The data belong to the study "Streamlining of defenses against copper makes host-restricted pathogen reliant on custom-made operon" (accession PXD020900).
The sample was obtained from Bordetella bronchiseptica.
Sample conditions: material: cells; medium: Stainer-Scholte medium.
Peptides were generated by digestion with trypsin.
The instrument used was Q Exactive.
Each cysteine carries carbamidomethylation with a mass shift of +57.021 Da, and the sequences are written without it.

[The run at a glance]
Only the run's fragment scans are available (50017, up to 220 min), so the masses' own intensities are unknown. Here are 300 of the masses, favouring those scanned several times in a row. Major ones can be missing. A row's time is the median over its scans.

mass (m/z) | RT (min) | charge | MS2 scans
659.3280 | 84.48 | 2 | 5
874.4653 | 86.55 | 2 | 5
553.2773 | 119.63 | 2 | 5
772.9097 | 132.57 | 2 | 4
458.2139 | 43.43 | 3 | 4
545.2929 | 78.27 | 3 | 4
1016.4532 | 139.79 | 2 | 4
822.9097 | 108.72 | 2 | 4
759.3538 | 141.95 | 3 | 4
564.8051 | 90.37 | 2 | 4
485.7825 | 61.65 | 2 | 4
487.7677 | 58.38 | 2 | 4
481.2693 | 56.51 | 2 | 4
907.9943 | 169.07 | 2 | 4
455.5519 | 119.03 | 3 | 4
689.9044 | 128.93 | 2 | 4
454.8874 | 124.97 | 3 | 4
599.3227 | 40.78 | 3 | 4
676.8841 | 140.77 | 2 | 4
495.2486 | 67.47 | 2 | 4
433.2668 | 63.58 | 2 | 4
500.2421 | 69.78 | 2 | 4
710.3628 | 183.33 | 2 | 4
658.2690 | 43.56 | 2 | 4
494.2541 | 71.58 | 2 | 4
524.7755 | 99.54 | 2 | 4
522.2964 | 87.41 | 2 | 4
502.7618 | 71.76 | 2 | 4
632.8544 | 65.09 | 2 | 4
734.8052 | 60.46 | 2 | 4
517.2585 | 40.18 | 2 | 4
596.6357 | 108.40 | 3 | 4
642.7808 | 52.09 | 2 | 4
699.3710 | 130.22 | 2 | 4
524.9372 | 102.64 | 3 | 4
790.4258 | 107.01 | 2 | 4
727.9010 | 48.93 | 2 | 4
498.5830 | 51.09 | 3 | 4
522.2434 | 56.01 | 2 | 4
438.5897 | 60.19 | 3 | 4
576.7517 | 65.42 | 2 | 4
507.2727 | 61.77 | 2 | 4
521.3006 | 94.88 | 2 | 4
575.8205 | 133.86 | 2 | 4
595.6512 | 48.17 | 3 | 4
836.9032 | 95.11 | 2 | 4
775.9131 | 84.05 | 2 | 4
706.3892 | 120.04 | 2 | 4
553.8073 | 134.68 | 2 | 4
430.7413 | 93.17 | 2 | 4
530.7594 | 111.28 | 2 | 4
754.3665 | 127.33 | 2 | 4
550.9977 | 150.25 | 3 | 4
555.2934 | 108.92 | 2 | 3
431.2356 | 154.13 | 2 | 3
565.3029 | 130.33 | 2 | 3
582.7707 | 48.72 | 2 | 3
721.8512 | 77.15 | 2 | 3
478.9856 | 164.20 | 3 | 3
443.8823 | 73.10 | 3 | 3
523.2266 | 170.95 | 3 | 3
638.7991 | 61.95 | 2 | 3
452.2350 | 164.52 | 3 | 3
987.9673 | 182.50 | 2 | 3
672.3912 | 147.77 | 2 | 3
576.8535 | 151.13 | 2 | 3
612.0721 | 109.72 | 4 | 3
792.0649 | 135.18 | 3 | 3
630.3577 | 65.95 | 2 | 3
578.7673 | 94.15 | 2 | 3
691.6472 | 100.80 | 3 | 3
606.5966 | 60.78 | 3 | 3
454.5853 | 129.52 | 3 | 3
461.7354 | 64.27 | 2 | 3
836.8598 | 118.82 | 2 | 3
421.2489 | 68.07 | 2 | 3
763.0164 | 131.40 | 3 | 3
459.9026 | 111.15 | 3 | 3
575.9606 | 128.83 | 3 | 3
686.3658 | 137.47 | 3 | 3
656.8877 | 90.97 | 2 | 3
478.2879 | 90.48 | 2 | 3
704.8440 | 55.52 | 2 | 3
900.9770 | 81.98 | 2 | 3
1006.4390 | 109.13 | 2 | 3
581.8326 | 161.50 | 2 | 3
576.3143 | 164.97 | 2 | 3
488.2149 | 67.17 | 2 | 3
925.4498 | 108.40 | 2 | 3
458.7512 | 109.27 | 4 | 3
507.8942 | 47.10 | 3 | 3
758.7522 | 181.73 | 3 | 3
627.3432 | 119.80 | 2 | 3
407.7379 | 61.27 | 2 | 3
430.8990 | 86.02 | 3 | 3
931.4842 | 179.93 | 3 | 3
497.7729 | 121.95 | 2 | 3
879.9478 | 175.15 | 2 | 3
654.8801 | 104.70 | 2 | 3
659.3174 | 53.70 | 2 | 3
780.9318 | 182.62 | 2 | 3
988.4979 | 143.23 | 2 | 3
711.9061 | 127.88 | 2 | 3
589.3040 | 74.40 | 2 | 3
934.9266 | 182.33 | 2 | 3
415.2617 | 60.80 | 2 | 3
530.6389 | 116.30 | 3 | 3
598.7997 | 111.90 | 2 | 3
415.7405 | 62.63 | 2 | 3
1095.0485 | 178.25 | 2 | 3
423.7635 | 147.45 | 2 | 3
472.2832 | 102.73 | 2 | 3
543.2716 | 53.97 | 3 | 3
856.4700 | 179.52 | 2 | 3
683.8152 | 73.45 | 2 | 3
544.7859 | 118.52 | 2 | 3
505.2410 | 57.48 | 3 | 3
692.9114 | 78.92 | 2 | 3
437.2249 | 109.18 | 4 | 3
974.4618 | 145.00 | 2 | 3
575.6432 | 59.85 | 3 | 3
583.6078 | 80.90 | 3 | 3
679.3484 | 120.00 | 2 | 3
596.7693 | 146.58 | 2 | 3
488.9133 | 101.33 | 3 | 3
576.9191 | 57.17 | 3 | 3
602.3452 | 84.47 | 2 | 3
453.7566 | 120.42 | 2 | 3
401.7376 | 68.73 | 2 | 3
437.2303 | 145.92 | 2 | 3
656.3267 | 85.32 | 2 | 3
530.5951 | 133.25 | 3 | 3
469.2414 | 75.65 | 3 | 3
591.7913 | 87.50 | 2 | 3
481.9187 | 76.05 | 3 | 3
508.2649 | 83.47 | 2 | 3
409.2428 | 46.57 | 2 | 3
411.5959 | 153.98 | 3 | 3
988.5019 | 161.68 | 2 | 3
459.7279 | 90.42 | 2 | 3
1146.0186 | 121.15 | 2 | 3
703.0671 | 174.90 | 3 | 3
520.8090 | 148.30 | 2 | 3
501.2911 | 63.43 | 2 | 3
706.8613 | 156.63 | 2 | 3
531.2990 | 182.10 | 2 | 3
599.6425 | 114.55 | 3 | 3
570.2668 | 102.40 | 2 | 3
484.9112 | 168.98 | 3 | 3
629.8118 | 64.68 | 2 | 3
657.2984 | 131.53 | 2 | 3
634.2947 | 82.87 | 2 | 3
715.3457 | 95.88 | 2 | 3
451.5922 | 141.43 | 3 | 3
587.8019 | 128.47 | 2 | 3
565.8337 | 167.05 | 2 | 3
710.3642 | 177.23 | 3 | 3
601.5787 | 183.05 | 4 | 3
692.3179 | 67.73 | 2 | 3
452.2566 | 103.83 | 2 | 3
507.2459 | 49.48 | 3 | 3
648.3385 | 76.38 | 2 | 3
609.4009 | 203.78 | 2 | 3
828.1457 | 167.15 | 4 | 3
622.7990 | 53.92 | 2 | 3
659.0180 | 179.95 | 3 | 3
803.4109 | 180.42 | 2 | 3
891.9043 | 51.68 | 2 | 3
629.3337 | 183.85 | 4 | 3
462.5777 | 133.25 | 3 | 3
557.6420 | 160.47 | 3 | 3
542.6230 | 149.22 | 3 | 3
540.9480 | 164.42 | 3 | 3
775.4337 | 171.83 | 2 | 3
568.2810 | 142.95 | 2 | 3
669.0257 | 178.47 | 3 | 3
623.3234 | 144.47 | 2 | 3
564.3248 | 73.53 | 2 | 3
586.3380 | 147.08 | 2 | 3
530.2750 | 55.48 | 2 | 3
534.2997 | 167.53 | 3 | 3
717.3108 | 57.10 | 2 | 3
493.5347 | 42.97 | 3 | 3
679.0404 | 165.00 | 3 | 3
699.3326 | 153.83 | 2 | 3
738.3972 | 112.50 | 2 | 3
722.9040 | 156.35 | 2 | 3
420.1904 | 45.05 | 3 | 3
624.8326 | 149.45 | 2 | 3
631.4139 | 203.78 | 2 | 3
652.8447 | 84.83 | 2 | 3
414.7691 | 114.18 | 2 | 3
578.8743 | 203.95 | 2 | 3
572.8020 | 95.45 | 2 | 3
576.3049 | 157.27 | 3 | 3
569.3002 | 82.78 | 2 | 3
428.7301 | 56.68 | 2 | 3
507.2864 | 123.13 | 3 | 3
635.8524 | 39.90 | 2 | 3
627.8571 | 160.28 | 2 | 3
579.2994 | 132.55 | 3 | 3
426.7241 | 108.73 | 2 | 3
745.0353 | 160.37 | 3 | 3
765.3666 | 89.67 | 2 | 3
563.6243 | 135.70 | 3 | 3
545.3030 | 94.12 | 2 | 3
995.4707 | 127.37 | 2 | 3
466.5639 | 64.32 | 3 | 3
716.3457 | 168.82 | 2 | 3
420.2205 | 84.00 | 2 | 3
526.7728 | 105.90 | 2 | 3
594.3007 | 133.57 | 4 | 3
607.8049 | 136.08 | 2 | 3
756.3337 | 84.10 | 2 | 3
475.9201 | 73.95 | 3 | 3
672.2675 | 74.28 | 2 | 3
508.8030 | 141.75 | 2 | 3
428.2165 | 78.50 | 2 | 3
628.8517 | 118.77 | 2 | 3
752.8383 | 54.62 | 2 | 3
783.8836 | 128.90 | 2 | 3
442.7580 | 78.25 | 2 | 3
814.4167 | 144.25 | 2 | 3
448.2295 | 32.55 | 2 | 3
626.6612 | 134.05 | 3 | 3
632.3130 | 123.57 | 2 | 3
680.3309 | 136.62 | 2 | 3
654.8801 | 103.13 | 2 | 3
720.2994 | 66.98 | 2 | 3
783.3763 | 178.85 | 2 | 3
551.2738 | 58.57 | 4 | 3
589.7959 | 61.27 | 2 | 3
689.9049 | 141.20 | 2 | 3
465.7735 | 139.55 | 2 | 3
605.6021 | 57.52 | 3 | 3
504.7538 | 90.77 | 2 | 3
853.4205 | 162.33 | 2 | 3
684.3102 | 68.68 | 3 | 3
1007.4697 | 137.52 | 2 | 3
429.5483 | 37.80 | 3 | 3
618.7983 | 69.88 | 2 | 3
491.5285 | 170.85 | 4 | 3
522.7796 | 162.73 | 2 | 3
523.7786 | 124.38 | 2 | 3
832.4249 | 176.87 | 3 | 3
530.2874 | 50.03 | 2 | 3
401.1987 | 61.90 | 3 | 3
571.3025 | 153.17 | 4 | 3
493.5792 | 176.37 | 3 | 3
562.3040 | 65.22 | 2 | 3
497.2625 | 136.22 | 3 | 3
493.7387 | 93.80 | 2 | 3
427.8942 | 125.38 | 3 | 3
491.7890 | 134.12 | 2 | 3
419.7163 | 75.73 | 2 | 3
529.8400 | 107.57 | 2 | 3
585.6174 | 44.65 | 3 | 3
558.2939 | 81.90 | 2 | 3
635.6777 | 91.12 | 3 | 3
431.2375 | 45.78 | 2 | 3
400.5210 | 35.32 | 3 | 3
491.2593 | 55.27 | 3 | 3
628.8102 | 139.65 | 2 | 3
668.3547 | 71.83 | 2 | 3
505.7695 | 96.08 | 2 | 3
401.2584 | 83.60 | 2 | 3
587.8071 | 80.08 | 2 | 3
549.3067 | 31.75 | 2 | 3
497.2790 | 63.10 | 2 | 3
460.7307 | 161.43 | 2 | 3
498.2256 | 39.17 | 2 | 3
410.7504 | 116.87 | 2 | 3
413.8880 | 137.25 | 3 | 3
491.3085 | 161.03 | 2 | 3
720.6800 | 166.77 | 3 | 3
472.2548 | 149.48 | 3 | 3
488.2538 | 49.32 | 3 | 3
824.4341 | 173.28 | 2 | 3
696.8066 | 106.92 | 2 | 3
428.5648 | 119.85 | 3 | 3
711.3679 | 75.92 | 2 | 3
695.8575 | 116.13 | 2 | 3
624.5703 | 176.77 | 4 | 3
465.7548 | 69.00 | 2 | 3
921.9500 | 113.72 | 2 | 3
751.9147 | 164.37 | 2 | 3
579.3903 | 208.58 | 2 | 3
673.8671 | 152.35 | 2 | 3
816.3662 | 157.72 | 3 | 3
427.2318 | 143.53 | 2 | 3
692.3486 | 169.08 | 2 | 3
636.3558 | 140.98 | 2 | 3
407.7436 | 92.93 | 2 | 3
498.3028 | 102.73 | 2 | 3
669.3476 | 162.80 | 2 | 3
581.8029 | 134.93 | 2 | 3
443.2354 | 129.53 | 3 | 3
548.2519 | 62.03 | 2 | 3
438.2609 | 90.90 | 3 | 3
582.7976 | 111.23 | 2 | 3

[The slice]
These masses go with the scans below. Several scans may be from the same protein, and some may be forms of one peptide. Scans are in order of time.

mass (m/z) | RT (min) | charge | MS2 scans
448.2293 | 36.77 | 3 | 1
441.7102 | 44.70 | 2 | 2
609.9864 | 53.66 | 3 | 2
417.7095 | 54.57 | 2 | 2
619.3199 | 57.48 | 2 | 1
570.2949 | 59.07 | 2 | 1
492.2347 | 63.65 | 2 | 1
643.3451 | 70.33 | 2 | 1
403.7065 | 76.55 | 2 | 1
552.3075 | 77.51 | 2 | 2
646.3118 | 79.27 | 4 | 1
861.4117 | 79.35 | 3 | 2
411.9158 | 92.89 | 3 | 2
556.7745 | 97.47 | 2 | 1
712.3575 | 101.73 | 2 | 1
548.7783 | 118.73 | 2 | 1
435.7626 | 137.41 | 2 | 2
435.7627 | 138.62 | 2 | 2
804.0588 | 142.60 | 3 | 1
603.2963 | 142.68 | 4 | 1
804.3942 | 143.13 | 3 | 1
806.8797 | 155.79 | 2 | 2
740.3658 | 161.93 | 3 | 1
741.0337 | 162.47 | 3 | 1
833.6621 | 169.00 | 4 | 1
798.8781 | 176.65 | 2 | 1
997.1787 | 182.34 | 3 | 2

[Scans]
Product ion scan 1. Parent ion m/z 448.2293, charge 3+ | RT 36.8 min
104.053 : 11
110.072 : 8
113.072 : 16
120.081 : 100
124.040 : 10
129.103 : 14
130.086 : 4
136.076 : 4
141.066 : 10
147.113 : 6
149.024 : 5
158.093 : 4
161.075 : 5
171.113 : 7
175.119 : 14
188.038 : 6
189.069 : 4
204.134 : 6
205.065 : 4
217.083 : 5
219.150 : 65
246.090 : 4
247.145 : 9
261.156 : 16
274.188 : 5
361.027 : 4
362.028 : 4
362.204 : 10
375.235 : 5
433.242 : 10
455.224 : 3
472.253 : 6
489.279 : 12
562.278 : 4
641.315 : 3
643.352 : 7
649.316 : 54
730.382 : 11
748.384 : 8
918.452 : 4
Interpreted peaks: none made
Putative peptide: unassigned

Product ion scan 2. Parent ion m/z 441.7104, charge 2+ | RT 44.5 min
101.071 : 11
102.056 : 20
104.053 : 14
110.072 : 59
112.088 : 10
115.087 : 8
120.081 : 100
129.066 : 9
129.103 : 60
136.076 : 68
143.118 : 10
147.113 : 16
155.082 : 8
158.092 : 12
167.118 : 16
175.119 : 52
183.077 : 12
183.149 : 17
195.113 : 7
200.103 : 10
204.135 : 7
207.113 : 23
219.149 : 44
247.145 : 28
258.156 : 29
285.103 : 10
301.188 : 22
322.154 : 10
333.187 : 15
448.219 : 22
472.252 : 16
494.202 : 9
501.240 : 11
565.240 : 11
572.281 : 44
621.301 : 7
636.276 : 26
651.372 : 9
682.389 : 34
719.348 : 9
Interpreted peaks:
175.119	y1 +R
322.154	y2 +M[Oxidation]
494.202	y4 +GD
565.240	y5 +A
636.276	y6 +A
247.145	b2 +VF
158.092	y1-NH3
258.156	y2-CH4SO
501.240	y5-CH4SO
572.281	y6-CH4SO
719.348	y7-CH4SO
219.149	a2
200.103	internal AAG
104.053	immonium M
112.088	immonium R-NH3
120.081	immonium F
Putative peptide: VFAAGDM[Oxidation]R
Assignment confidence: 0.99
Protein: Glutamate synthase [NADPH] small chain (BB4841, A0A0H3LRU8)

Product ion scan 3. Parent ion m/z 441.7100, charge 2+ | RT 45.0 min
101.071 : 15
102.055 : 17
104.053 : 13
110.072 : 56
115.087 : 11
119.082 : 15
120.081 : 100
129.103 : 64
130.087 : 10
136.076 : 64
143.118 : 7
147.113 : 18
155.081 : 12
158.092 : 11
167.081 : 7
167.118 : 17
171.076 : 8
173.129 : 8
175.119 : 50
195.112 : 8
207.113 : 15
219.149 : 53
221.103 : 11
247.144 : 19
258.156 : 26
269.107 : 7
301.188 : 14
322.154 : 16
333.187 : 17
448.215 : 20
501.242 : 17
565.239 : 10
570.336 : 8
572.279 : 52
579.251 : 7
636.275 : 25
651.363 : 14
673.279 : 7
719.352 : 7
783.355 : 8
Same precursor as scan 2. Shared peaks include that scan's b2, y1, y2, y5 and y6.
Interpreted peaks:
175.119	y1 +R
322.154	y2 +M[Oxidation]
565.239	y5 +AGD
636.275	y6 +A
247.144	b2 +VF
158.092	y1-NH3
258.156	y2-CH4SO
501.242	y5-CH4SO
572.279	y6-CH4SO
219.149	a2
104.053	immonium M
120.081	immonium F
Putative peptide: VFAAGDM[Oxidation]R
Assignment confidence: 0.99
Protein: Glutamate synthase [NADPH] small chain (BB4841, A0A0H3LRU8)

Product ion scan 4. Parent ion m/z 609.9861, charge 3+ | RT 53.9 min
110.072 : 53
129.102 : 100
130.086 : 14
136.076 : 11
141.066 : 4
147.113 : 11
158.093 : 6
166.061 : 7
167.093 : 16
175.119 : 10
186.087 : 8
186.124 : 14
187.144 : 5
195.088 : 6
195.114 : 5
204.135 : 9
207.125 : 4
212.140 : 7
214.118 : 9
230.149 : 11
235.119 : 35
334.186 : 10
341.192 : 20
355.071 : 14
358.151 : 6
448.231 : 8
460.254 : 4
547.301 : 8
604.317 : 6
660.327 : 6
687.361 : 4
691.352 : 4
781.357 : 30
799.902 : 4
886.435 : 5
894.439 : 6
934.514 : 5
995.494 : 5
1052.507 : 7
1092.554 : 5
Interpreted peaks: none made
Putative peptide: not identified

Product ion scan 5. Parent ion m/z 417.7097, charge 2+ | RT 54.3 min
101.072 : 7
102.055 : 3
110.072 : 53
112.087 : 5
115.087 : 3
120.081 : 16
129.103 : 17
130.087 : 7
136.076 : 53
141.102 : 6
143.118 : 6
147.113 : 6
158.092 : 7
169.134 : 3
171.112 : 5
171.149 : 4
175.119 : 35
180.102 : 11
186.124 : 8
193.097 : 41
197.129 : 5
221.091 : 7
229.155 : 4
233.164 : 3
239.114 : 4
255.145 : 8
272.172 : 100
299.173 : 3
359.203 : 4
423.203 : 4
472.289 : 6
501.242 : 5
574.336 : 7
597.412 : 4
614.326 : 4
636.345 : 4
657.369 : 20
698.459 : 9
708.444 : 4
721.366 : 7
Interpreted peaks:
175.119	y1 +R
272.172	y2 +P
501.242	y4 +ND
614.326	y5 +I
221.091	b2 +GY
158.092	y1-NH3
255.145	y2-NH3
193.097	a2
112.087	immonium R-NH3
136.076	immonium Y
Putative peptide: GYINDPR
Assignment confidence: 0.98
Protein: Phospho-2-dehydro-3-deoxyheptonate aldolase (L490_2226, A0ABR4RFE9)

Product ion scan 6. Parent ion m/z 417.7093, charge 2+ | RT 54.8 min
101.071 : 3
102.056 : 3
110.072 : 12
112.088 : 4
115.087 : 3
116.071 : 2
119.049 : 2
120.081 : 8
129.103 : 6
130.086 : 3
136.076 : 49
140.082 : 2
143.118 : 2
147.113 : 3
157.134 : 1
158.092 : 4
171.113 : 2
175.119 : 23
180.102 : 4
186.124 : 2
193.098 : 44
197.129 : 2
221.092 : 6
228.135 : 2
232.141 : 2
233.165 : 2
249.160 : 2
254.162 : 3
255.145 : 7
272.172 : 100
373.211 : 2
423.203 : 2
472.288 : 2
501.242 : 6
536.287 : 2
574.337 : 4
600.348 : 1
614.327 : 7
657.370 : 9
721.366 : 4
The same precursor as scan 5. Recurring here: that scan's b2, y1, y2, y4 and y5.
Interpreted peaks:
175.119	y1 +R
272.172	y2 +P
501.242	y4 +ND
614.327	y5 +I
221.092	b2 +GY
158.092	y1-NH3
254.162	y2-H2O
255.145	y2-NH3
193.098	a2
228.135	internal IN
112.088	immonium R-NH3
136.076	immonium Y
Putative peptide: GYINDPR
Assignment confidence: 0.98
Protein: Phospho-2-dehydro-3-deoxyheptonate aldolase (L490_2226, A0ABR4RFE9)

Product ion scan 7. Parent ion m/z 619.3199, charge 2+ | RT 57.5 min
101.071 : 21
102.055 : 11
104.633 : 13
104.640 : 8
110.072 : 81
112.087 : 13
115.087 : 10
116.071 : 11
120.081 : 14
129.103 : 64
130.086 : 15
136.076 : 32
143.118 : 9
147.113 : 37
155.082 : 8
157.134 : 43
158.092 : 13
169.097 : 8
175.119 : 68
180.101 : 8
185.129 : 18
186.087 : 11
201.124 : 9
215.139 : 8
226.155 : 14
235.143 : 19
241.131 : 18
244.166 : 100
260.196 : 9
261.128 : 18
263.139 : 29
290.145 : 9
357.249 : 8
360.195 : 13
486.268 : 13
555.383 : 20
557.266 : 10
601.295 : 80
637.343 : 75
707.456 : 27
Interpreted peaks:
175.119	y1 +R
290.145	y2 +D
637.343	y5 +PLH
486.268	b4
601.295	b5 +D
158.092	y1-NH3
241.131	b2-NH3
110.072	immonium H
112.087	immonium R-NH3
Putative peptide: TRIDDPLHDR
Assignment confidence: 0.90
Protein: Phospho-2-dehydro-3-deoxyheptonate aldolase (L490_2226, A0ABR4RFE9)

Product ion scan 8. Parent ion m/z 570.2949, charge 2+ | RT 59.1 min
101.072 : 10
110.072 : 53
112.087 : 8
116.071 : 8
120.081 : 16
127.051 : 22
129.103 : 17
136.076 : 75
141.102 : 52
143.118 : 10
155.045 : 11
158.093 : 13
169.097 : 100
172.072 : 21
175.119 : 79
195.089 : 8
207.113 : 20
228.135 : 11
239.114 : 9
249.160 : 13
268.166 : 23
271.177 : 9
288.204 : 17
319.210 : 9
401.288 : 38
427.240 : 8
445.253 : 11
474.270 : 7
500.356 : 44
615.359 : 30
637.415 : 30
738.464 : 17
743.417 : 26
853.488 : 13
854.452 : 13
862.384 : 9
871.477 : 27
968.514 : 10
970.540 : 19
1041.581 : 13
Interpreted peaks:
175.119	y1 +R
288.204	y2 +L
401.288	y3 +I
500.356	y4 +V
637.415	y5 +H
319.210	y5++
738.464	y6 +T
853.488	y7 +D
968.514	y8 +D
172.072	b2 +GN
158.093	y1-NH3
271.177	y2-NH3
155.045	b2-NH3
110.072	immonium H
112.087	immonium R-NH3
Putative peptide: GNDDTHVILR
Assignment confidence: 0.99
Protein: Phospho-2-dehydro-3-deoxyheptonate aldolase (L490_2226, A0ABR4RFE9)

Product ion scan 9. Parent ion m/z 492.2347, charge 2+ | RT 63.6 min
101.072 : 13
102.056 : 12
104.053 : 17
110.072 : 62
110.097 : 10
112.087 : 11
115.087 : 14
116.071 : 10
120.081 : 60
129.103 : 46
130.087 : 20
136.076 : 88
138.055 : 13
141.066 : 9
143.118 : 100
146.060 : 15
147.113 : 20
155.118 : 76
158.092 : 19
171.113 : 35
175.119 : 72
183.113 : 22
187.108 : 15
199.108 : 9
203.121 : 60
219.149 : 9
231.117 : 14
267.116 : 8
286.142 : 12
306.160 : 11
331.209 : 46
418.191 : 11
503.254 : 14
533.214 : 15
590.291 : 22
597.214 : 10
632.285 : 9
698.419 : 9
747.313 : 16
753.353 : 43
Interpreted peaks:
175.119	y1 +R
331.209	y3 +GV
503.254	y5 +GN[Deamidated]
590.291	y6 +S
753.353	y7 +Y
231.117	b2 +VM
158.092	y1-NH3
203.121	a2
104.053	immonium M
112.087	immonium R-NH3
136.076	immonium Y
Putative peptide: VMYSGN[Deamidated]GVR
Assignment confidence: 0.98
Protein: Peptidase, M23 family (L490_2838, A0ABR4RBI6)

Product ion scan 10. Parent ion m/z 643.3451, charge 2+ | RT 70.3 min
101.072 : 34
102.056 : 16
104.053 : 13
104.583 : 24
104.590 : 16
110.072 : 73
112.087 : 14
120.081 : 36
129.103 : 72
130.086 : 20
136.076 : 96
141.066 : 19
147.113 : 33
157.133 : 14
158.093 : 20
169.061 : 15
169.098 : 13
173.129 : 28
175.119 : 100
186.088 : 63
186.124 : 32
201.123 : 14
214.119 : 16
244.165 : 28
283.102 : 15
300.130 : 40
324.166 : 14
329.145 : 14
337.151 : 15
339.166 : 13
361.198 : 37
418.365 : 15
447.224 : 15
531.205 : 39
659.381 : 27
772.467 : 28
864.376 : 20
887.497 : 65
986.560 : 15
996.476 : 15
Interpreted peaks:
175.119	y1 +R
659.381	y5
772.467	y6 +I
887.497	y7 +D
986.560	y8 +V
186.088	b2 +AN
300.130	b3 +N
169.061	b2-NH3
283.102	b3-NH3
158.093	a2
329.145	internal NVD
102.056	immonium E
112.087	immonium R-NH3
Putative peptide: ANNVDIENLKR
Assignment confidence: 0.99
Protein: Peptidase, M23 family (L490_2838, A0ABR4RBI6)

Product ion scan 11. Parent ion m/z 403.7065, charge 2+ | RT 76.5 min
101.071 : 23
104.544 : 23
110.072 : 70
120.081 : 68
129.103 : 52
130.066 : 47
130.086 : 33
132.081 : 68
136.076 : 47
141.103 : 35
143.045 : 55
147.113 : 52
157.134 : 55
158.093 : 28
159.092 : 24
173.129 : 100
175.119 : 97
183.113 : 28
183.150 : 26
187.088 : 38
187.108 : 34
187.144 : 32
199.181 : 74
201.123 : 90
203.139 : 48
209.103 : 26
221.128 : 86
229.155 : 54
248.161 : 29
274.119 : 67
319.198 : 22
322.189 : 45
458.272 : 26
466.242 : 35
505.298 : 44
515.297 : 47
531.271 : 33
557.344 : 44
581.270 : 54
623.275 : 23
Interpreted peaks:
147.113	y1 +K
248.161	y2 +T
319.198	y3 +A
505.298	y5 +SV
129.103	y1-H2O
130.086	y1-NH3
201.123	y4-NH3++
274.119	a2
159.092	immonium W
Putative peptide: DWSVATK
Assignment confidence: 0.98
Protein: Glutamate synthase [NADPH] small chain (BB4841, A0A0H3LRU8)

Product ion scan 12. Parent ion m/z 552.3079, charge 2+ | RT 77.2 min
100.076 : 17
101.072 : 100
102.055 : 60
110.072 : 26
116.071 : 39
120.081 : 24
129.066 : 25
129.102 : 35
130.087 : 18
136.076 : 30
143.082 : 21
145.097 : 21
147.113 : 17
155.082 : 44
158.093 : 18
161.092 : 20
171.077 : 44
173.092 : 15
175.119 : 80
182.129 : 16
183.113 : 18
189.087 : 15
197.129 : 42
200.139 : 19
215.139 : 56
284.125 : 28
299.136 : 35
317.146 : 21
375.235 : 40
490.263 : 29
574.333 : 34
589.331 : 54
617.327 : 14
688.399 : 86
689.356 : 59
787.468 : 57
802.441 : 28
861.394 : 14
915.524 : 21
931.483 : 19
Interpreted peaks:
175.119	y1 +R
375.235	y3 +TV
490.263	y4 +D
589.331	y5 +V
688.399	y6 +V
787.468	y7 +V
915.524	y8 +Q
189.087	b2 +ST
317.146	b3 +Q
158.093	y1-NH3
171.077	b2-H2O
299.136	b3-H2O
161.092	a2
101.072	immonium Q
Putative peptide: STQVVVDTVR
Assignment confidence: 0.99
Protein: Riboflavin synthase (ribE, A0A0H3LJ17)

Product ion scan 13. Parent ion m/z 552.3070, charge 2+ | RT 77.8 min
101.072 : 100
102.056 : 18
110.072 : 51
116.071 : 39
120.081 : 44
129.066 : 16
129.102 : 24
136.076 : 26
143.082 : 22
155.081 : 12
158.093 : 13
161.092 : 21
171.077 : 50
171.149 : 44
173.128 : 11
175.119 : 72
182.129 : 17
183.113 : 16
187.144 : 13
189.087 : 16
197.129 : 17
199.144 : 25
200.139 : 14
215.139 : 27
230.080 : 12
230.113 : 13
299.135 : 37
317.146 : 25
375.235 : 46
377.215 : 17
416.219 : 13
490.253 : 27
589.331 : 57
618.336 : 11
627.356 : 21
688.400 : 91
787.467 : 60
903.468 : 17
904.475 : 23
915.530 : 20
Same precursor as scan 12. Shared peaks include scan 12's b2, b3, y1, y3, y5, y6, y7 and y8.
Interpreted peaks:
175.119	y1 +R
375.235	y3 +TV
589.331	y5 +VD
688.400	y6 +V
787.467	y7 +V
915.530	y8 +Q
189.087	b2 +ST
317.146	b3 +Q
416.219	b4 +V
158.093	y1-NH3
171.077	b2-H2O
299.135	b3-H2O
161.092	a2
171.149	internal VV-CO
199.144	internal VV
230.113	internal TQ
101.072	immonium Q
Putative peptide: STQVVVDTVR
Assignment confidence: 0.99
Protein: Riboflavin synthase (ribE, A0A0H3LJ17)

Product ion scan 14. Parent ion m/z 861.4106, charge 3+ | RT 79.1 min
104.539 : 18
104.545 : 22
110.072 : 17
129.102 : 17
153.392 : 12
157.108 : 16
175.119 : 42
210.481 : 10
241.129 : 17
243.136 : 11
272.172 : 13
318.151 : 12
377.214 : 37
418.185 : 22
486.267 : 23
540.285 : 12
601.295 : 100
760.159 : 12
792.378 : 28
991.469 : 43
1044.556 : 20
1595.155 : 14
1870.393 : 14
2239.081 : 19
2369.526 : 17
Compared with scan 7, the neutral mass is about 1344.58 Da heavier. The peaks in common include scan 7's b4, b5 and y1.
Interpreted peaks:
175.119	y1 +R
377.214	y3 +TT
792.378	y7
991.469	y18++
486.267	b4
601.295	b5 +D
157.108	y1-H2O
241.129	b2-NH3
110.072	immonium H
Putative peptide: TRIDDPLHDREAGQADATQDTTR
Assignment confidence: 0.60
Other contenders: other 0.40
Protein: Phospho-2-dehydro-3-deoxyheptonate aldolase (L490_2226, A0ABR4RFE9), if the peptide is right

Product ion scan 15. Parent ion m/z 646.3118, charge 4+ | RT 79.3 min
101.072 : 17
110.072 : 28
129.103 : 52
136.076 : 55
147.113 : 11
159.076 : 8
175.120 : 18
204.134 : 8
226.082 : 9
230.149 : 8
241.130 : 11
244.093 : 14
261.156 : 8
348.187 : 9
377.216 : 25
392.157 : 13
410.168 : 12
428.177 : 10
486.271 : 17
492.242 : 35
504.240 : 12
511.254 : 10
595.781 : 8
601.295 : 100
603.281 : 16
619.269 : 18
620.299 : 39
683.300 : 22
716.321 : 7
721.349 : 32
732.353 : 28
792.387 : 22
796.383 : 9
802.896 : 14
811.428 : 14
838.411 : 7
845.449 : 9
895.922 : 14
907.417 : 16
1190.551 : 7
Against scan 7, this peptide measures about 1344.59 Da heavier. Recurring here: scan 7's b4, b5 and y1.
Interpreted peaks:
175.120	y1 +R
377.216	y3 +TT
492.242	y4 +D
620.299	y5 +Q
721.349	y6 +T
792.387	y7 +A
907.417	y8 +D
486.271	b4
601.295	b5 +D
811.428	b7 +PL
802.896	b14++
838.411	b15++ +A
895.922	b16++ +D
603.281	y5-NH3
241.130	b2-NH3
244.093	internal QD
101.072	immonium Q
110.072	immonium H
Putative peptide: TRIDDPLHDREAGQADATQDTTR
Assignment confidence: 0.99
Protein: Phospho-2-dehydro-3-deoxyheptonate aldolase (L490_2226, A0ABR4RFE9)

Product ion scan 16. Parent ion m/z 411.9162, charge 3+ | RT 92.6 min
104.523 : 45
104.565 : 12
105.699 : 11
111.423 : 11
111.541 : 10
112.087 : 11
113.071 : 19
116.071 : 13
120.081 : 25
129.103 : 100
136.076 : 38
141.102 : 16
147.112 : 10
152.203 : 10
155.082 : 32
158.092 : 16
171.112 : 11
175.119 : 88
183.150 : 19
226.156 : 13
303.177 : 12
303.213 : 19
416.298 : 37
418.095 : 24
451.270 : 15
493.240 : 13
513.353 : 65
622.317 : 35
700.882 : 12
Interpreted peaks:
175.119	y1 +R
303.213	y2 +K
416.298	y3 +L
513.353	y4 +P
622.317	b6
158.092	y1-NH3
112.087	immonium R-NH3
Putative peptide: [Gln->pyro-Glu]-QDLKPGVPLKR
Assignment confidence: 0.70
Other contenders: other 0.30
Protein: Phospho-2-dehydro-3-deoxyheptonate aldolase (L490_2226, A0ABR4RFE9), if the peptide is right

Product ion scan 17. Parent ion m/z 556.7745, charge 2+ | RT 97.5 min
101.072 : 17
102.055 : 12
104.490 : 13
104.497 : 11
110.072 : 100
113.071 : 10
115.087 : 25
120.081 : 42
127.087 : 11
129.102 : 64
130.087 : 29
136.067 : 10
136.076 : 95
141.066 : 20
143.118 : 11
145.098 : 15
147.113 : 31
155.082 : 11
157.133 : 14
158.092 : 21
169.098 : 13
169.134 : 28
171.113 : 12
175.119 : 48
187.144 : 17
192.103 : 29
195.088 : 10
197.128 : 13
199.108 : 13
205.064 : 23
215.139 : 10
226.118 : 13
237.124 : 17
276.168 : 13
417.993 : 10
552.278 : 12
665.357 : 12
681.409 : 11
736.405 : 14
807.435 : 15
Interpreted peaks:
175.119	y1 +R
276.168	y2 +T
552.278	y4 +FE
665.357	y5 +I
736.405	y6 +A
807.435	y7 +A
205.064	b2 +M[Oxidation]G
158.092	y1-NH3
141.066	b2-CH4SO
102.055	immonium E
120.081	immonium F
Putative peptide: M[Oxidation]GTAAIFETR
Assignment confidence: 0.99
Protein: Phospho-2-dehydro-3-deoxyheptonate aldolase (L490_2226, A0ABR4RFE9)

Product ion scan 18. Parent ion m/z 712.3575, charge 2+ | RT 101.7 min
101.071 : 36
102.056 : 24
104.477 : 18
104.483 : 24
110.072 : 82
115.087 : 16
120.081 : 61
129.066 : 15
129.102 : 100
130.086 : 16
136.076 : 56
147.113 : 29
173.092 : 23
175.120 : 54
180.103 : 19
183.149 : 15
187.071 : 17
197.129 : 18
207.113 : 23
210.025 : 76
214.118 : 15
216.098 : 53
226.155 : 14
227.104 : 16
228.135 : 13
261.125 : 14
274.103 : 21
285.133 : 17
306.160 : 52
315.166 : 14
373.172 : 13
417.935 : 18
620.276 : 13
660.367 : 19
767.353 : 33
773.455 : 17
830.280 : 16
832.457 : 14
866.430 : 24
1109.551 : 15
Interpreted peaks:
175.120	y1 +R
306.160	y2 +M
620.276	y6
767.353	y7 +F
866.430	y8 +V
1109.551	y10 +DK
216.098	b2 +TN
315.166	b3 +V
120.081	immonium F
Putative peptide: TNVDKVFAAGDMR
Assignment confidence: 0.90
Protein: Glutamate synthase [NADPH] small chain (BB4841, A0A0H3LRU8)

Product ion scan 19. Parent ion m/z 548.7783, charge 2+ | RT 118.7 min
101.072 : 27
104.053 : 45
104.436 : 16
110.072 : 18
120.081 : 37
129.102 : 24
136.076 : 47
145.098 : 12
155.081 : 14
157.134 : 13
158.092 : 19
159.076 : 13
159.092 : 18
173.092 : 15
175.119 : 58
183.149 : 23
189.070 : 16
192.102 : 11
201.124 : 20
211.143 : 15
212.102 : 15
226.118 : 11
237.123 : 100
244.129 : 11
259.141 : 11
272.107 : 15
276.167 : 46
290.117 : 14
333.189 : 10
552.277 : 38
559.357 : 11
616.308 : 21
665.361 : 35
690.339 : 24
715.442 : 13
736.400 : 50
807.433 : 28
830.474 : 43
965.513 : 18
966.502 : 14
Compared with scan 17, this peptide measures about 15.99 Da lighter. Shared peaks include that scan's y1, y2, y4, y5, y6 and y7. Shifted by that mass: scan 17's b2 to 189.070.
Interpreted peaks:
175.119	y1 +R
276.167	y2 +T
552.277	y4 +FE
665.361	y5 +I
333.189	y5++
736.400	y6 +A
807.433	y7 +A
965.513	y9 +GT
189.070	b2 +MG
290.117	b3 +T
158.092	y1-NH3
259.141	y2-NH3
272.107	b3-H2O
145.098	internal TA-CO
155.081	internal TA-H2O
159.076	internal GT
173.092	internal TA
226.118	internal TAA-H2O
244.129	internal TAA
104.053	immonium M
120.081	immonium F
Putative peptide: MGTAAIFETR
Assignment confidence: 0.99
Protein: Phospho-2-dehydro-3-deoxyheptonate aldolase (L490_2226, A0ABR4RFE9)

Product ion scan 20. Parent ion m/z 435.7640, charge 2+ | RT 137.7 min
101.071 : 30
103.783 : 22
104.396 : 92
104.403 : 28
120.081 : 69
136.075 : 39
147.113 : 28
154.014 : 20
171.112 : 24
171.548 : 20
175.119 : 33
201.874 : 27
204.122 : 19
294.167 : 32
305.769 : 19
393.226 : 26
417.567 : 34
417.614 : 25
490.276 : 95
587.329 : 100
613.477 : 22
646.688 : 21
Interpreted peaks:
175.119	y1 +R
393.226	y3 +AF
490.276	y4 +P
587.329	y5 +P
294.167	y5++
171.112	b2 +IG
120.081	immonium F
Putative peptide: IGIPPAFR
Assignment confidence: 0.99
Protein: Riboflavin synthase (ribE, A0A0H3LJ17)

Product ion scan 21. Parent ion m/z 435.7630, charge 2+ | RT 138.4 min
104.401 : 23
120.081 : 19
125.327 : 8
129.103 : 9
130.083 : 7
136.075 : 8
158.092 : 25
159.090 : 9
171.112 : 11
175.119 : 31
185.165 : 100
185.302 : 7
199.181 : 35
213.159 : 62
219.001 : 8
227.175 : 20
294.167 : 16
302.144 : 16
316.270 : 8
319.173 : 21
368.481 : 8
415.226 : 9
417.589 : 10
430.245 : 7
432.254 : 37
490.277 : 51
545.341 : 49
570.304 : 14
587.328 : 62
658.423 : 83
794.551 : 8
The same precursor as scan 20. Recurring here: scan 20's b2, y1, y4, y5 and y5++.
Interpreted peaks:
175.119	y1 +R
490.277	y4 +PAF
587.328	y5 +P
294.167	y5++
171.112	b2 +IG
158.092	y1-NH3
570.304	y5-NH3
120.081	immonium F
Putative peptide: IGIPPAFR
Assignment confidence: 0.95
Protein: Riboflavin synthase (ribE, A0A0H3LJ17)
Likely also present: LVILISGR, charge 2, m/z 435.79; its peaks: b2 213.159, y3 319.173, y4 432.254, y5 545.341, y6 658.423

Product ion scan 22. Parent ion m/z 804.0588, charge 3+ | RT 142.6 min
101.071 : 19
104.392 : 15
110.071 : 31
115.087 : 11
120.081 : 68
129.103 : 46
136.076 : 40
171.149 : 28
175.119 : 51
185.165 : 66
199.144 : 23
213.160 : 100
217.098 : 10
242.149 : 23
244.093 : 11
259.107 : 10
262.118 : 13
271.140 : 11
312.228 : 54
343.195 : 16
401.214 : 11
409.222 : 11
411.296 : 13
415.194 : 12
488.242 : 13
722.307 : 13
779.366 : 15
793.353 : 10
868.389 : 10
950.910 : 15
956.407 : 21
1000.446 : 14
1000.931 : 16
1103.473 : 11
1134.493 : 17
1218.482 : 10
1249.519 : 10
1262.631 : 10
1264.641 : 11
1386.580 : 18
Interpreted peaks:
175.119	y1 +R
409.222	y3 +YA
868.389	y7
1134.493	y9 +HE
1249.519	y10 +D
1386.580	y11 +H
950.910	y16++
1000.446	y17++ +V
213.160	b2 +LV
312.228	b3 +V
411.296	b4 +V
185.165	a2
171.149	internal VV-CO
199.144	internal VV
101.071	immonium Q
110.071	immonium H
136.076	immonium Y
Putative peptide: LVVVVGPCSIHDHEQAMEYAR
Assignment confidence: 0.99
Protein: Phospho-2-dehydro-3-deoxyheptonate aldolase (L490_2226, A0ABR4RFE9)

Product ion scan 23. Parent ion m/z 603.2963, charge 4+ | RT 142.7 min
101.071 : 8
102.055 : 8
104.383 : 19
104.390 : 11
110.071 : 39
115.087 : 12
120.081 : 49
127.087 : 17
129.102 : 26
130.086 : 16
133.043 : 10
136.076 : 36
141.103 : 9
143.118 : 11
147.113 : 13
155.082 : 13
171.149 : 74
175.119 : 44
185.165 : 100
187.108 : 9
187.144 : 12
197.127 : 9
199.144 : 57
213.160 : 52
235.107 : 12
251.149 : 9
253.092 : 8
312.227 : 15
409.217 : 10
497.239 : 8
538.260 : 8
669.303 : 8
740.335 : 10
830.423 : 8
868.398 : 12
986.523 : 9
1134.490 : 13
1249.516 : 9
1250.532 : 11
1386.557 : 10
Same neutral mass as scan 22, at another charge and at about the same time. Shared peaks include scan 22's b2, b3, y1, y3, y7, y9 and y10.
Interpreted peaks:
175.119	y1 +R
409.217	y3 +YA
538.260	y4 +E
669.303	y5 +M
740.335	y6 +A
868.398	y7 +Q
1134.490	y9 +HE
1249.516	y10 +D
213.160	b2 +LV
312.227	b3 +V
185.165	a2
127.087	internal GP-CO
155.082	internal GP
171.149	internal VV-CO
199.144	internal VV
235.107	internal YA
251.149	internal IH
253.092	internal HD
101.071	immonium Q
102.055	immonium E
110.071	immonium H
133.043	immonium C(cam)
136.076	immonium Y
Putative peptide: LVVVVGPCSIHDHEQAMEYAR
Assignment confidence: 0.99
Protein: Phospho-2-dehydro-3-deoxyheptonate aldolase (L490_2226, A0ABR4RFE9)

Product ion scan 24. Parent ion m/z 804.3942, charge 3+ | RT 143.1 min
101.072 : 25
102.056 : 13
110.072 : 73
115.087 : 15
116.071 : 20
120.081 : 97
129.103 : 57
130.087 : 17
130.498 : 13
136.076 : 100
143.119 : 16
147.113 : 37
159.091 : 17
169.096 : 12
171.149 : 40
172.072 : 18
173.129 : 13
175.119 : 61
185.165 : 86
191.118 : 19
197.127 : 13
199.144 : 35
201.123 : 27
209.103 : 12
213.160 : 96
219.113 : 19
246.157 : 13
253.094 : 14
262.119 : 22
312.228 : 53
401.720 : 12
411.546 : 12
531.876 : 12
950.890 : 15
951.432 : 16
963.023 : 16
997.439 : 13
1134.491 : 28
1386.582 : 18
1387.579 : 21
Interpreted peaks:
175.119	y1 +R
246.157	y2 +A
997.439	y8
1134.491	y9 +H
1386.582	y11 +HD
213.160	b2 +LV
312.228	b3 +V
185.165	a2
171.149	internal VV-CO
173.129	internal SI-CO
199.144	internal VV
201.123	internal SI
253.094	internal HD
101.072	immonium Q
102.056	immonium E
110.072	immonium H
136.076	immonium Y
1387.579	y11 13C
Putative peptide: LVVVVGPCSIHDHEQAMEYAR selected as M+1
Assignment confidence: 0.90
Protein: Phospho-2-dehydro-3-deoxyheptonate aldolase (L490_2226, A0ABR4RFE9)

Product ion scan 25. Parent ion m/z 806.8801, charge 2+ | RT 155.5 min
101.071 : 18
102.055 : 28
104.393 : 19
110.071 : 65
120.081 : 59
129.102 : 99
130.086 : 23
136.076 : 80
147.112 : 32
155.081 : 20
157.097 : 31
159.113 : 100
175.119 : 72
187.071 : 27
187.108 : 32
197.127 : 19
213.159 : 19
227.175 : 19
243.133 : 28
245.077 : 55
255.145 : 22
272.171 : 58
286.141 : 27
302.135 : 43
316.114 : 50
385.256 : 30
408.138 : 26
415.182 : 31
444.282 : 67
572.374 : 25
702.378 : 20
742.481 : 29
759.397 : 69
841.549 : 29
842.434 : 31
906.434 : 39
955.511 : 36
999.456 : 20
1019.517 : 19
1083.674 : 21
Interpreted peaks:
175.119	y1 +R
272.171	y2 +P
385.256	y3 +L
702.378	y6 +TSE
759.397	y7 +G
906.434	y8 +M[Oxidation]
1019.517	y9 +L
187.108	b2 +SV
302.135	b3 +D
255.145	y2-NH3
842.434	y8-CH4SO
159.113	a2
408.138	internal DEY
102.055	immonium E
136.076	immonium Y
Putative peptide: SVDEYLM[Oxidation]GTSELPR
Assignment confidence: 0.99
Protein: Glutamate synthase [NADPH] small chain (BB4841, A0A0H3LRU8)
Likely also present: VGEEIEIVGIKPTVK, charge 2, m/z 805.97; its peaks: y1 147.112, b2 157.097, b3 286.141, b4 415.182, y4 444.282, y5 572.374, y7 742.481, y8 841.549, y10 1083.674

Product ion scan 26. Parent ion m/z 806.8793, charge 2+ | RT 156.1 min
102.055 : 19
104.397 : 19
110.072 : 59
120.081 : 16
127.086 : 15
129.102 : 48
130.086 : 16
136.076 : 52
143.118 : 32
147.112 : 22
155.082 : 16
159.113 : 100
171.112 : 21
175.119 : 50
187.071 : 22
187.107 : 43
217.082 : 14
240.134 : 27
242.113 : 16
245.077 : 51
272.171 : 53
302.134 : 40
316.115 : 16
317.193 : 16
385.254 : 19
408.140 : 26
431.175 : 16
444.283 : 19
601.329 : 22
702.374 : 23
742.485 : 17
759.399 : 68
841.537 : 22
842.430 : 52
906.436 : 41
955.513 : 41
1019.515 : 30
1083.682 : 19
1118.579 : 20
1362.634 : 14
The same precursor as scan 25. Recurring here: scan 25's b3, y1, y2, y3, y6, y7, y8 and y9.
Interpreted peaks:
175.119	y1 +R
272.171	y2 +P
385.254	y3 +L
601.329	y5 +SE
702.374	y6 +T
759.399	y7 +G
906.436	y8 +M[Oxidation]
1019.515	y9 +L
187.107	b2 +SV
302.134	b3 +D
431.175	b4 +E
842.430	y8-CH4SO
955.513	y9-CH4SO
1118.579	y10-CH4SO
159.113	a2
217.082	internal SE
245.077	internal DE
408.140	internal DEY
102.055	immonium E
136.076	immonium Y
Putative peptide: SVDEYLM[Oxidation]GTSELPR
Assignment confidence: 0.99
Protein: Glutamate synthase [NADPH] small chain (BB4841, A0A0H3LRU8)

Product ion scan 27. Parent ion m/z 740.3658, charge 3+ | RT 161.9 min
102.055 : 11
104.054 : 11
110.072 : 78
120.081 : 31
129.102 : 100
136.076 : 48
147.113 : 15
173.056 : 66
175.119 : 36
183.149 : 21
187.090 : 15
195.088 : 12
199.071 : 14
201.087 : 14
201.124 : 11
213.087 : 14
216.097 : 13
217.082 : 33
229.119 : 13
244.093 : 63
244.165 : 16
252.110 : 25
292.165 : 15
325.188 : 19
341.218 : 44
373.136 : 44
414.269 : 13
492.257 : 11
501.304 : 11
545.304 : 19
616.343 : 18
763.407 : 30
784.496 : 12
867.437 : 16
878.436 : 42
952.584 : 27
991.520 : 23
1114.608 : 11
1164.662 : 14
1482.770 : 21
Interpreted peaks:
175.119	y1 +R
545.304	y5
616.343	y6 +A
763.407	y7 +F
878.436	y8 +D
991.520	y9 +I
1482.770	y14
867.437	y17++ +GGH
173.056	b2 +DG
244.093	b3 +A
373.136	b4 +E
216.097	a3
195.088	internal GH
201.087	internal AE
201.124	internal LS
229.119	internal ID
252.110	internal GGH
492.257	internal PLSGH
102.055	immonium E
110.072	immonium H
120.081	immonium F
Putative peptide: DGAEIGGHPLSGHIDFAAAVER
Assignment confidence: 0.99
Protein: Riboflavin synthase (ribE, A0A0H3LJ17)

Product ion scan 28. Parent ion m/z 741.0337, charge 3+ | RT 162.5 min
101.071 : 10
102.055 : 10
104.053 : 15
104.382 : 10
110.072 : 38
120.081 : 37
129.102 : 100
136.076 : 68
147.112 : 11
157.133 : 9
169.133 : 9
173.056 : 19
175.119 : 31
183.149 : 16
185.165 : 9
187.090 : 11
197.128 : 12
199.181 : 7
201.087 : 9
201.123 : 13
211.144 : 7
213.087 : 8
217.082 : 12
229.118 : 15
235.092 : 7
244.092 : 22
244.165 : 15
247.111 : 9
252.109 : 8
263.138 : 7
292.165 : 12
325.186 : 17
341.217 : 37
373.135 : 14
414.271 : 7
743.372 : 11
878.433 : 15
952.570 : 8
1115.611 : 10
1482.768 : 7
Interpreted peaks:
175.119	y1 +R
878.433	y8
1482.768	y14
173.056	b2 +DG
244.092	b3 +A
373.135	b4 +E
252.109	internal GGH
102.055	immonium E
110.072	immonium H
120.081	immonium F
Putative peptide: DGAEIGGHPLSGHIDFAAAVER selected as M+2
Assignment confidence: 0.85
Other contenders: other 0.15
Protein: Riboflavin synthase (ribE, A0A0H3LJ17)

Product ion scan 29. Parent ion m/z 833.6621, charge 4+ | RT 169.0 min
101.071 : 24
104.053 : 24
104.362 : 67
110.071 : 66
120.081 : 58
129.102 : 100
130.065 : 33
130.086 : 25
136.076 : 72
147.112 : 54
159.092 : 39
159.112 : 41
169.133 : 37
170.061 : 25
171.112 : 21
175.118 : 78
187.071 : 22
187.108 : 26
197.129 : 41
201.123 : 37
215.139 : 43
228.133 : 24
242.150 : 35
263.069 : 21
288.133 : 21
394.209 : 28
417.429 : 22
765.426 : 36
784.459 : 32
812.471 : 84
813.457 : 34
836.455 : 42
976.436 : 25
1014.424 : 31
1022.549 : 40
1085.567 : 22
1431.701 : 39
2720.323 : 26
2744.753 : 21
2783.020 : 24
Interpreted peaks: none made
Putative peptide: unassigned

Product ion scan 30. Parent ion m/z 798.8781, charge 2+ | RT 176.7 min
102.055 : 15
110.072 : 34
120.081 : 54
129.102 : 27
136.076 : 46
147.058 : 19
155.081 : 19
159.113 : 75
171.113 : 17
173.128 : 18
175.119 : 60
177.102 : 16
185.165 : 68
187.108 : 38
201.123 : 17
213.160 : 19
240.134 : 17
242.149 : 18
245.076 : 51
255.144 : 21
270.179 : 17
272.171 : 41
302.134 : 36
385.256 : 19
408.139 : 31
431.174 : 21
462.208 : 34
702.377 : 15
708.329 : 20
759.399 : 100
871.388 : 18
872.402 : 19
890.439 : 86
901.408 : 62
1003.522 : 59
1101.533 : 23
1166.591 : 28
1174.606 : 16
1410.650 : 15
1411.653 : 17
Relative to scan 26, the neutral mass is about 16.00 Da lighter. Shared peaks include scan 26's b2, b3, b4, y1, y2, y3, y6 and y7. Shifted by that mass: that scan's y8 to 890.439, y9 to 1003.522.
Interpreted peaks:
175.119	y1 +R
272.171	y2 +P
385.256	y3 +L
702.377	y6 +TSE
759.399	y7 +G
890.439	y8 +M
1003.522	y9 +L
1166.591	y10 +Y
1410.650	y12 +DE
187.108	b2 +SV
302.134	b3 +D
431.174	b4 +E
255.144	y2-NH3
159.113	a2
245.076	internal DE
408.139	internal DEY
102.055	immonium E
136.076	immonium Y
1411.653	y12 13C
Putative peptide: SVDEYLMGTSELPR
Assignment confidence: 0.99
Protein: Glutamate synthase [NADPH] small chain (BB4841, A0A0H3LRU8)

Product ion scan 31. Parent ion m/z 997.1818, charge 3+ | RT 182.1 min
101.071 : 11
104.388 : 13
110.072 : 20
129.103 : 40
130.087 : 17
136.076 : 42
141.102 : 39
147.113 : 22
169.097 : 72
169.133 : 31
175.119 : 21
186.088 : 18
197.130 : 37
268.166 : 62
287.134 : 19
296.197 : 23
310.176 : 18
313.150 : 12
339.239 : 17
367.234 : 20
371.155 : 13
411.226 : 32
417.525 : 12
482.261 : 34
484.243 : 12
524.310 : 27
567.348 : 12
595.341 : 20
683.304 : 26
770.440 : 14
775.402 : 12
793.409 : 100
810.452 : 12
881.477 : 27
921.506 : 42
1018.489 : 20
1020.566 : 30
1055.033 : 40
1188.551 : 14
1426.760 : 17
Interpreted peaks:
147.113	y1 +K
310.176	y2 +Y
524.310	y4 +TL
793.409	y7 +PGD
921.506	y8 +K
1020.566	y9 +V
1426.760	y13
1055.033	y21++
169.097	b2 +AP
268.166	b3 +V
367.234	b4 +V
482.261	b5 +D
595.341	b6 +L
881.477	b9 +TGQ
129.103	y1-H2O
130.087	y1-NH3
775.402	y7-H2O
141.102	a2
339.239	a4
567.348	a6
169.133	internal PV-CO
186.088	internal GQ
197.130	internal PV
287.134	internal TGQ
296.197	internal PVV
313.150	internal PGAS
371.155	internal GPTD
411.226	internal PVVD
484.243	internal PGDTL
101.071	immonium Q
136.076	immonium Y
Putative peptide: APVVDLTGQPGASGPTDGSYVVKPGDTLYK
Assignment confidence: 0.90
Protein: Peptidase, M23 family (L490_2838, A0ABR4RBI6)

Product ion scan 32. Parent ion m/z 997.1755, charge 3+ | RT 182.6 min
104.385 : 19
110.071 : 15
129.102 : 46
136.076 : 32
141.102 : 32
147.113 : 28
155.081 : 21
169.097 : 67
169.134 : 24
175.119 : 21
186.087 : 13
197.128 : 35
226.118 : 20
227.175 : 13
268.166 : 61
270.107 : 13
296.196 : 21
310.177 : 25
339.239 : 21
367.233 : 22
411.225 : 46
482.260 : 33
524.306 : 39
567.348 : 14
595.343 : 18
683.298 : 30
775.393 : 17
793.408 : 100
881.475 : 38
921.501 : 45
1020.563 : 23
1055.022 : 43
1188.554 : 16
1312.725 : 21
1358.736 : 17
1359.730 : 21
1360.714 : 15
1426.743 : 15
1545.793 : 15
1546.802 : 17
Same precursor as scan 31. Recurring here: that scan's y1, y2, y4, y7, y8, y9, y13 and y21++.
Interpreted peaks:
147.113	y1 +K
310.177	y2 +Y
524.306	y4 +TL
793.408	y7 +PGD
921.501	y8 +K
1020.563	y9 +V
1426.743	y13
1055.022	y21++
169.097	b2 +AP
268.166	b3 +V
367.233	b4 +V
482.260	b5 +D
595.343	b6 +L
881.475	b9 +TGQ
129.102	y1-H2O
775.393	y7-H2O
141.102	a2
339.239	a4
567.348	a6
155.081	internal PG
169.134	internal PV-CO
186.087	internal GQ
197.128	internal PV
226.118	internal QP
270.107	internal PGD
296.196	internal PVV
411.225	internal PVVD
136.076	immonium Y
Putative peptide: APVVDLTGQPGASGPTDGSYVVKPGDTLYK
Assignment confidence: 0.90
Protein: Peptidase, M23 family (L490_2838, A0ABR4RBI6)

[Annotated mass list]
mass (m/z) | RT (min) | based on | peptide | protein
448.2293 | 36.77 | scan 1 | unknown | -
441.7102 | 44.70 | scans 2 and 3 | VFAAGDM[Oxidation]R | Glutamate synthase [NADPH] small chain (A0A0H3LRU8)
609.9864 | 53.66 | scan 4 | unknown | -
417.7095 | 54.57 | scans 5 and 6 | GYINDPR | Phospho-2-dehydro-3-deoxyheptonate aldolase (A0ABR4RFE9)
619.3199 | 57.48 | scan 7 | TRIDDPLHDR | Phospho-2-dehydro-3-deoxyheptonate aldolase (A0ABR4RFE9)
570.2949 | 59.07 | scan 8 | GNDDTHVILR | Phospho-2-dehydro-3-deoxyheptonate aldolase (A0ABR4RFE9)
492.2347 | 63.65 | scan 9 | VMYSGN[Deamidated]GVR | Peptidase, M23 family (A0ABR4RBI6)
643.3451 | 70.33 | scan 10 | ANNVDIENLKR | Peptidase, M23 family (A0ABR4RBI6)
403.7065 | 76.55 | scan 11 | DWSVATK | Glutamate synthase [NADPH] small chain (A0A0H3LRU8)
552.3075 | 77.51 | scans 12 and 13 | STQVVVDTVR | ribE
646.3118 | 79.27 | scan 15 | TRIDDPLHDREAGQADATQDTTR | Phospho-2-dehydro-3-deoxyheptonate aldolase (A0ABR4RFE9)
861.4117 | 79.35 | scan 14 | TRIDDPLHDREAGQADATQDTTR (uncertain) | Phospho-2-dehydro-3-deoxyheptonate aldolase (A0ABR4RFE9), if the peptide is right
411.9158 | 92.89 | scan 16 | [Gln->pyro-Glu]-QDLKPGVPLKR (uncertain) | Phospho-2-dehydro-3-deoxyheptonate aldolase (A0ABR4RFE9), if the peptide is right
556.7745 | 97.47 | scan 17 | M[Oxidation]GTAAIFETR | Phospho-2-dehydro-3-deoxyheptonate aldolase (A0ABR4RFE9)
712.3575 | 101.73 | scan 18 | TNVDKVFAAGDMR | Glutamate synthase [NADPH] small chain (A0A0H3LRU8)
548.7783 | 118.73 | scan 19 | MGTAAIFETR | Phospho-2-dehydro-3-deoxyheptonate aldolase (A0ABR4RFE9)
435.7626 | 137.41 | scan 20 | IGIPPAFR | ribE
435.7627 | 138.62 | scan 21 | IGIPPAFR | ribE
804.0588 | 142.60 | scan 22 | LVVVVGPCSIHDHEQAMEYAR | Phospho-2-dehydro-3-deoxyheptonate aldolase (A0ABR4RFE9)
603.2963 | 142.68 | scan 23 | LVVVVGPCSIHDHEQAMEYAR | Phospho-2-dehydro-3-deoxyheptonate aldolase (A0ABR4RFE9)
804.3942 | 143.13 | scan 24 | LVVVVGPCSIHDHEQAMEYAR selected as M+1 | Phospho-2-dehydro-3-deoxyheptonate aldolase (A0ABR4RFE9)
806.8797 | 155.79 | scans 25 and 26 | SVDEYLM[Oxidation]GTSELPR | Glutamate synthase [NADPH] small chain (A0A0H3LRU8)
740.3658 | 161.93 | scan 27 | DGAEIGGHPLSGHIDFAAAVER | ribE
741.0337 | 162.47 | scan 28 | DGAEIGGHPLSGHIDFAAAVER selected as M+2 | ribE
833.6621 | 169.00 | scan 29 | unknown | -
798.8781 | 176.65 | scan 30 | SVDEYLMGTSELPR | Glutamate synthase [NADPH] small chain (A0A0H3LRU8)
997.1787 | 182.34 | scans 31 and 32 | APVVDLTGQPGASGPTDGSYVVKPGDTLYK | Peptidase, M23 family (A0ABR4RBI6)

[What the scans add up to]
- Scans 2, 3, 11, 18, 25, 26 and 30: 4 peptides of Glutamate synthase [NADPH] small chain (BB4841, A0A0H3LRU8). These scans cover residues 361-367, 448-460 and 479-492 of its 492 residues.
- Scans 5, 6, 7, 8, 15, 17, 19, 22, 23 and 24: 6 peptides of Phospho-2-dehydro-3-deoxyheptonate aldolase (L490_2226, A0ABR4RFE9). These scans cover residues 2-24, 74-94, 126-132 and 235-254 of its 372 residues. Scans 14 and 16 may belong here too.
- Scans 9, 10, 31 and 32: 3 peptides of Peptidase, M23 family (L490_2838, A0ABR4RBI6). These scans cover residues 47-76, 80-90 and 215-223 of its 294 residues.
- Scans 12, 13, 20, 21, 27 and 28: 3 peptides of Riboflavin synthase (ribE, A0A0H3LJ17). These scans cover residues 91-112, 124-131 and 189-198 of its 233 residues.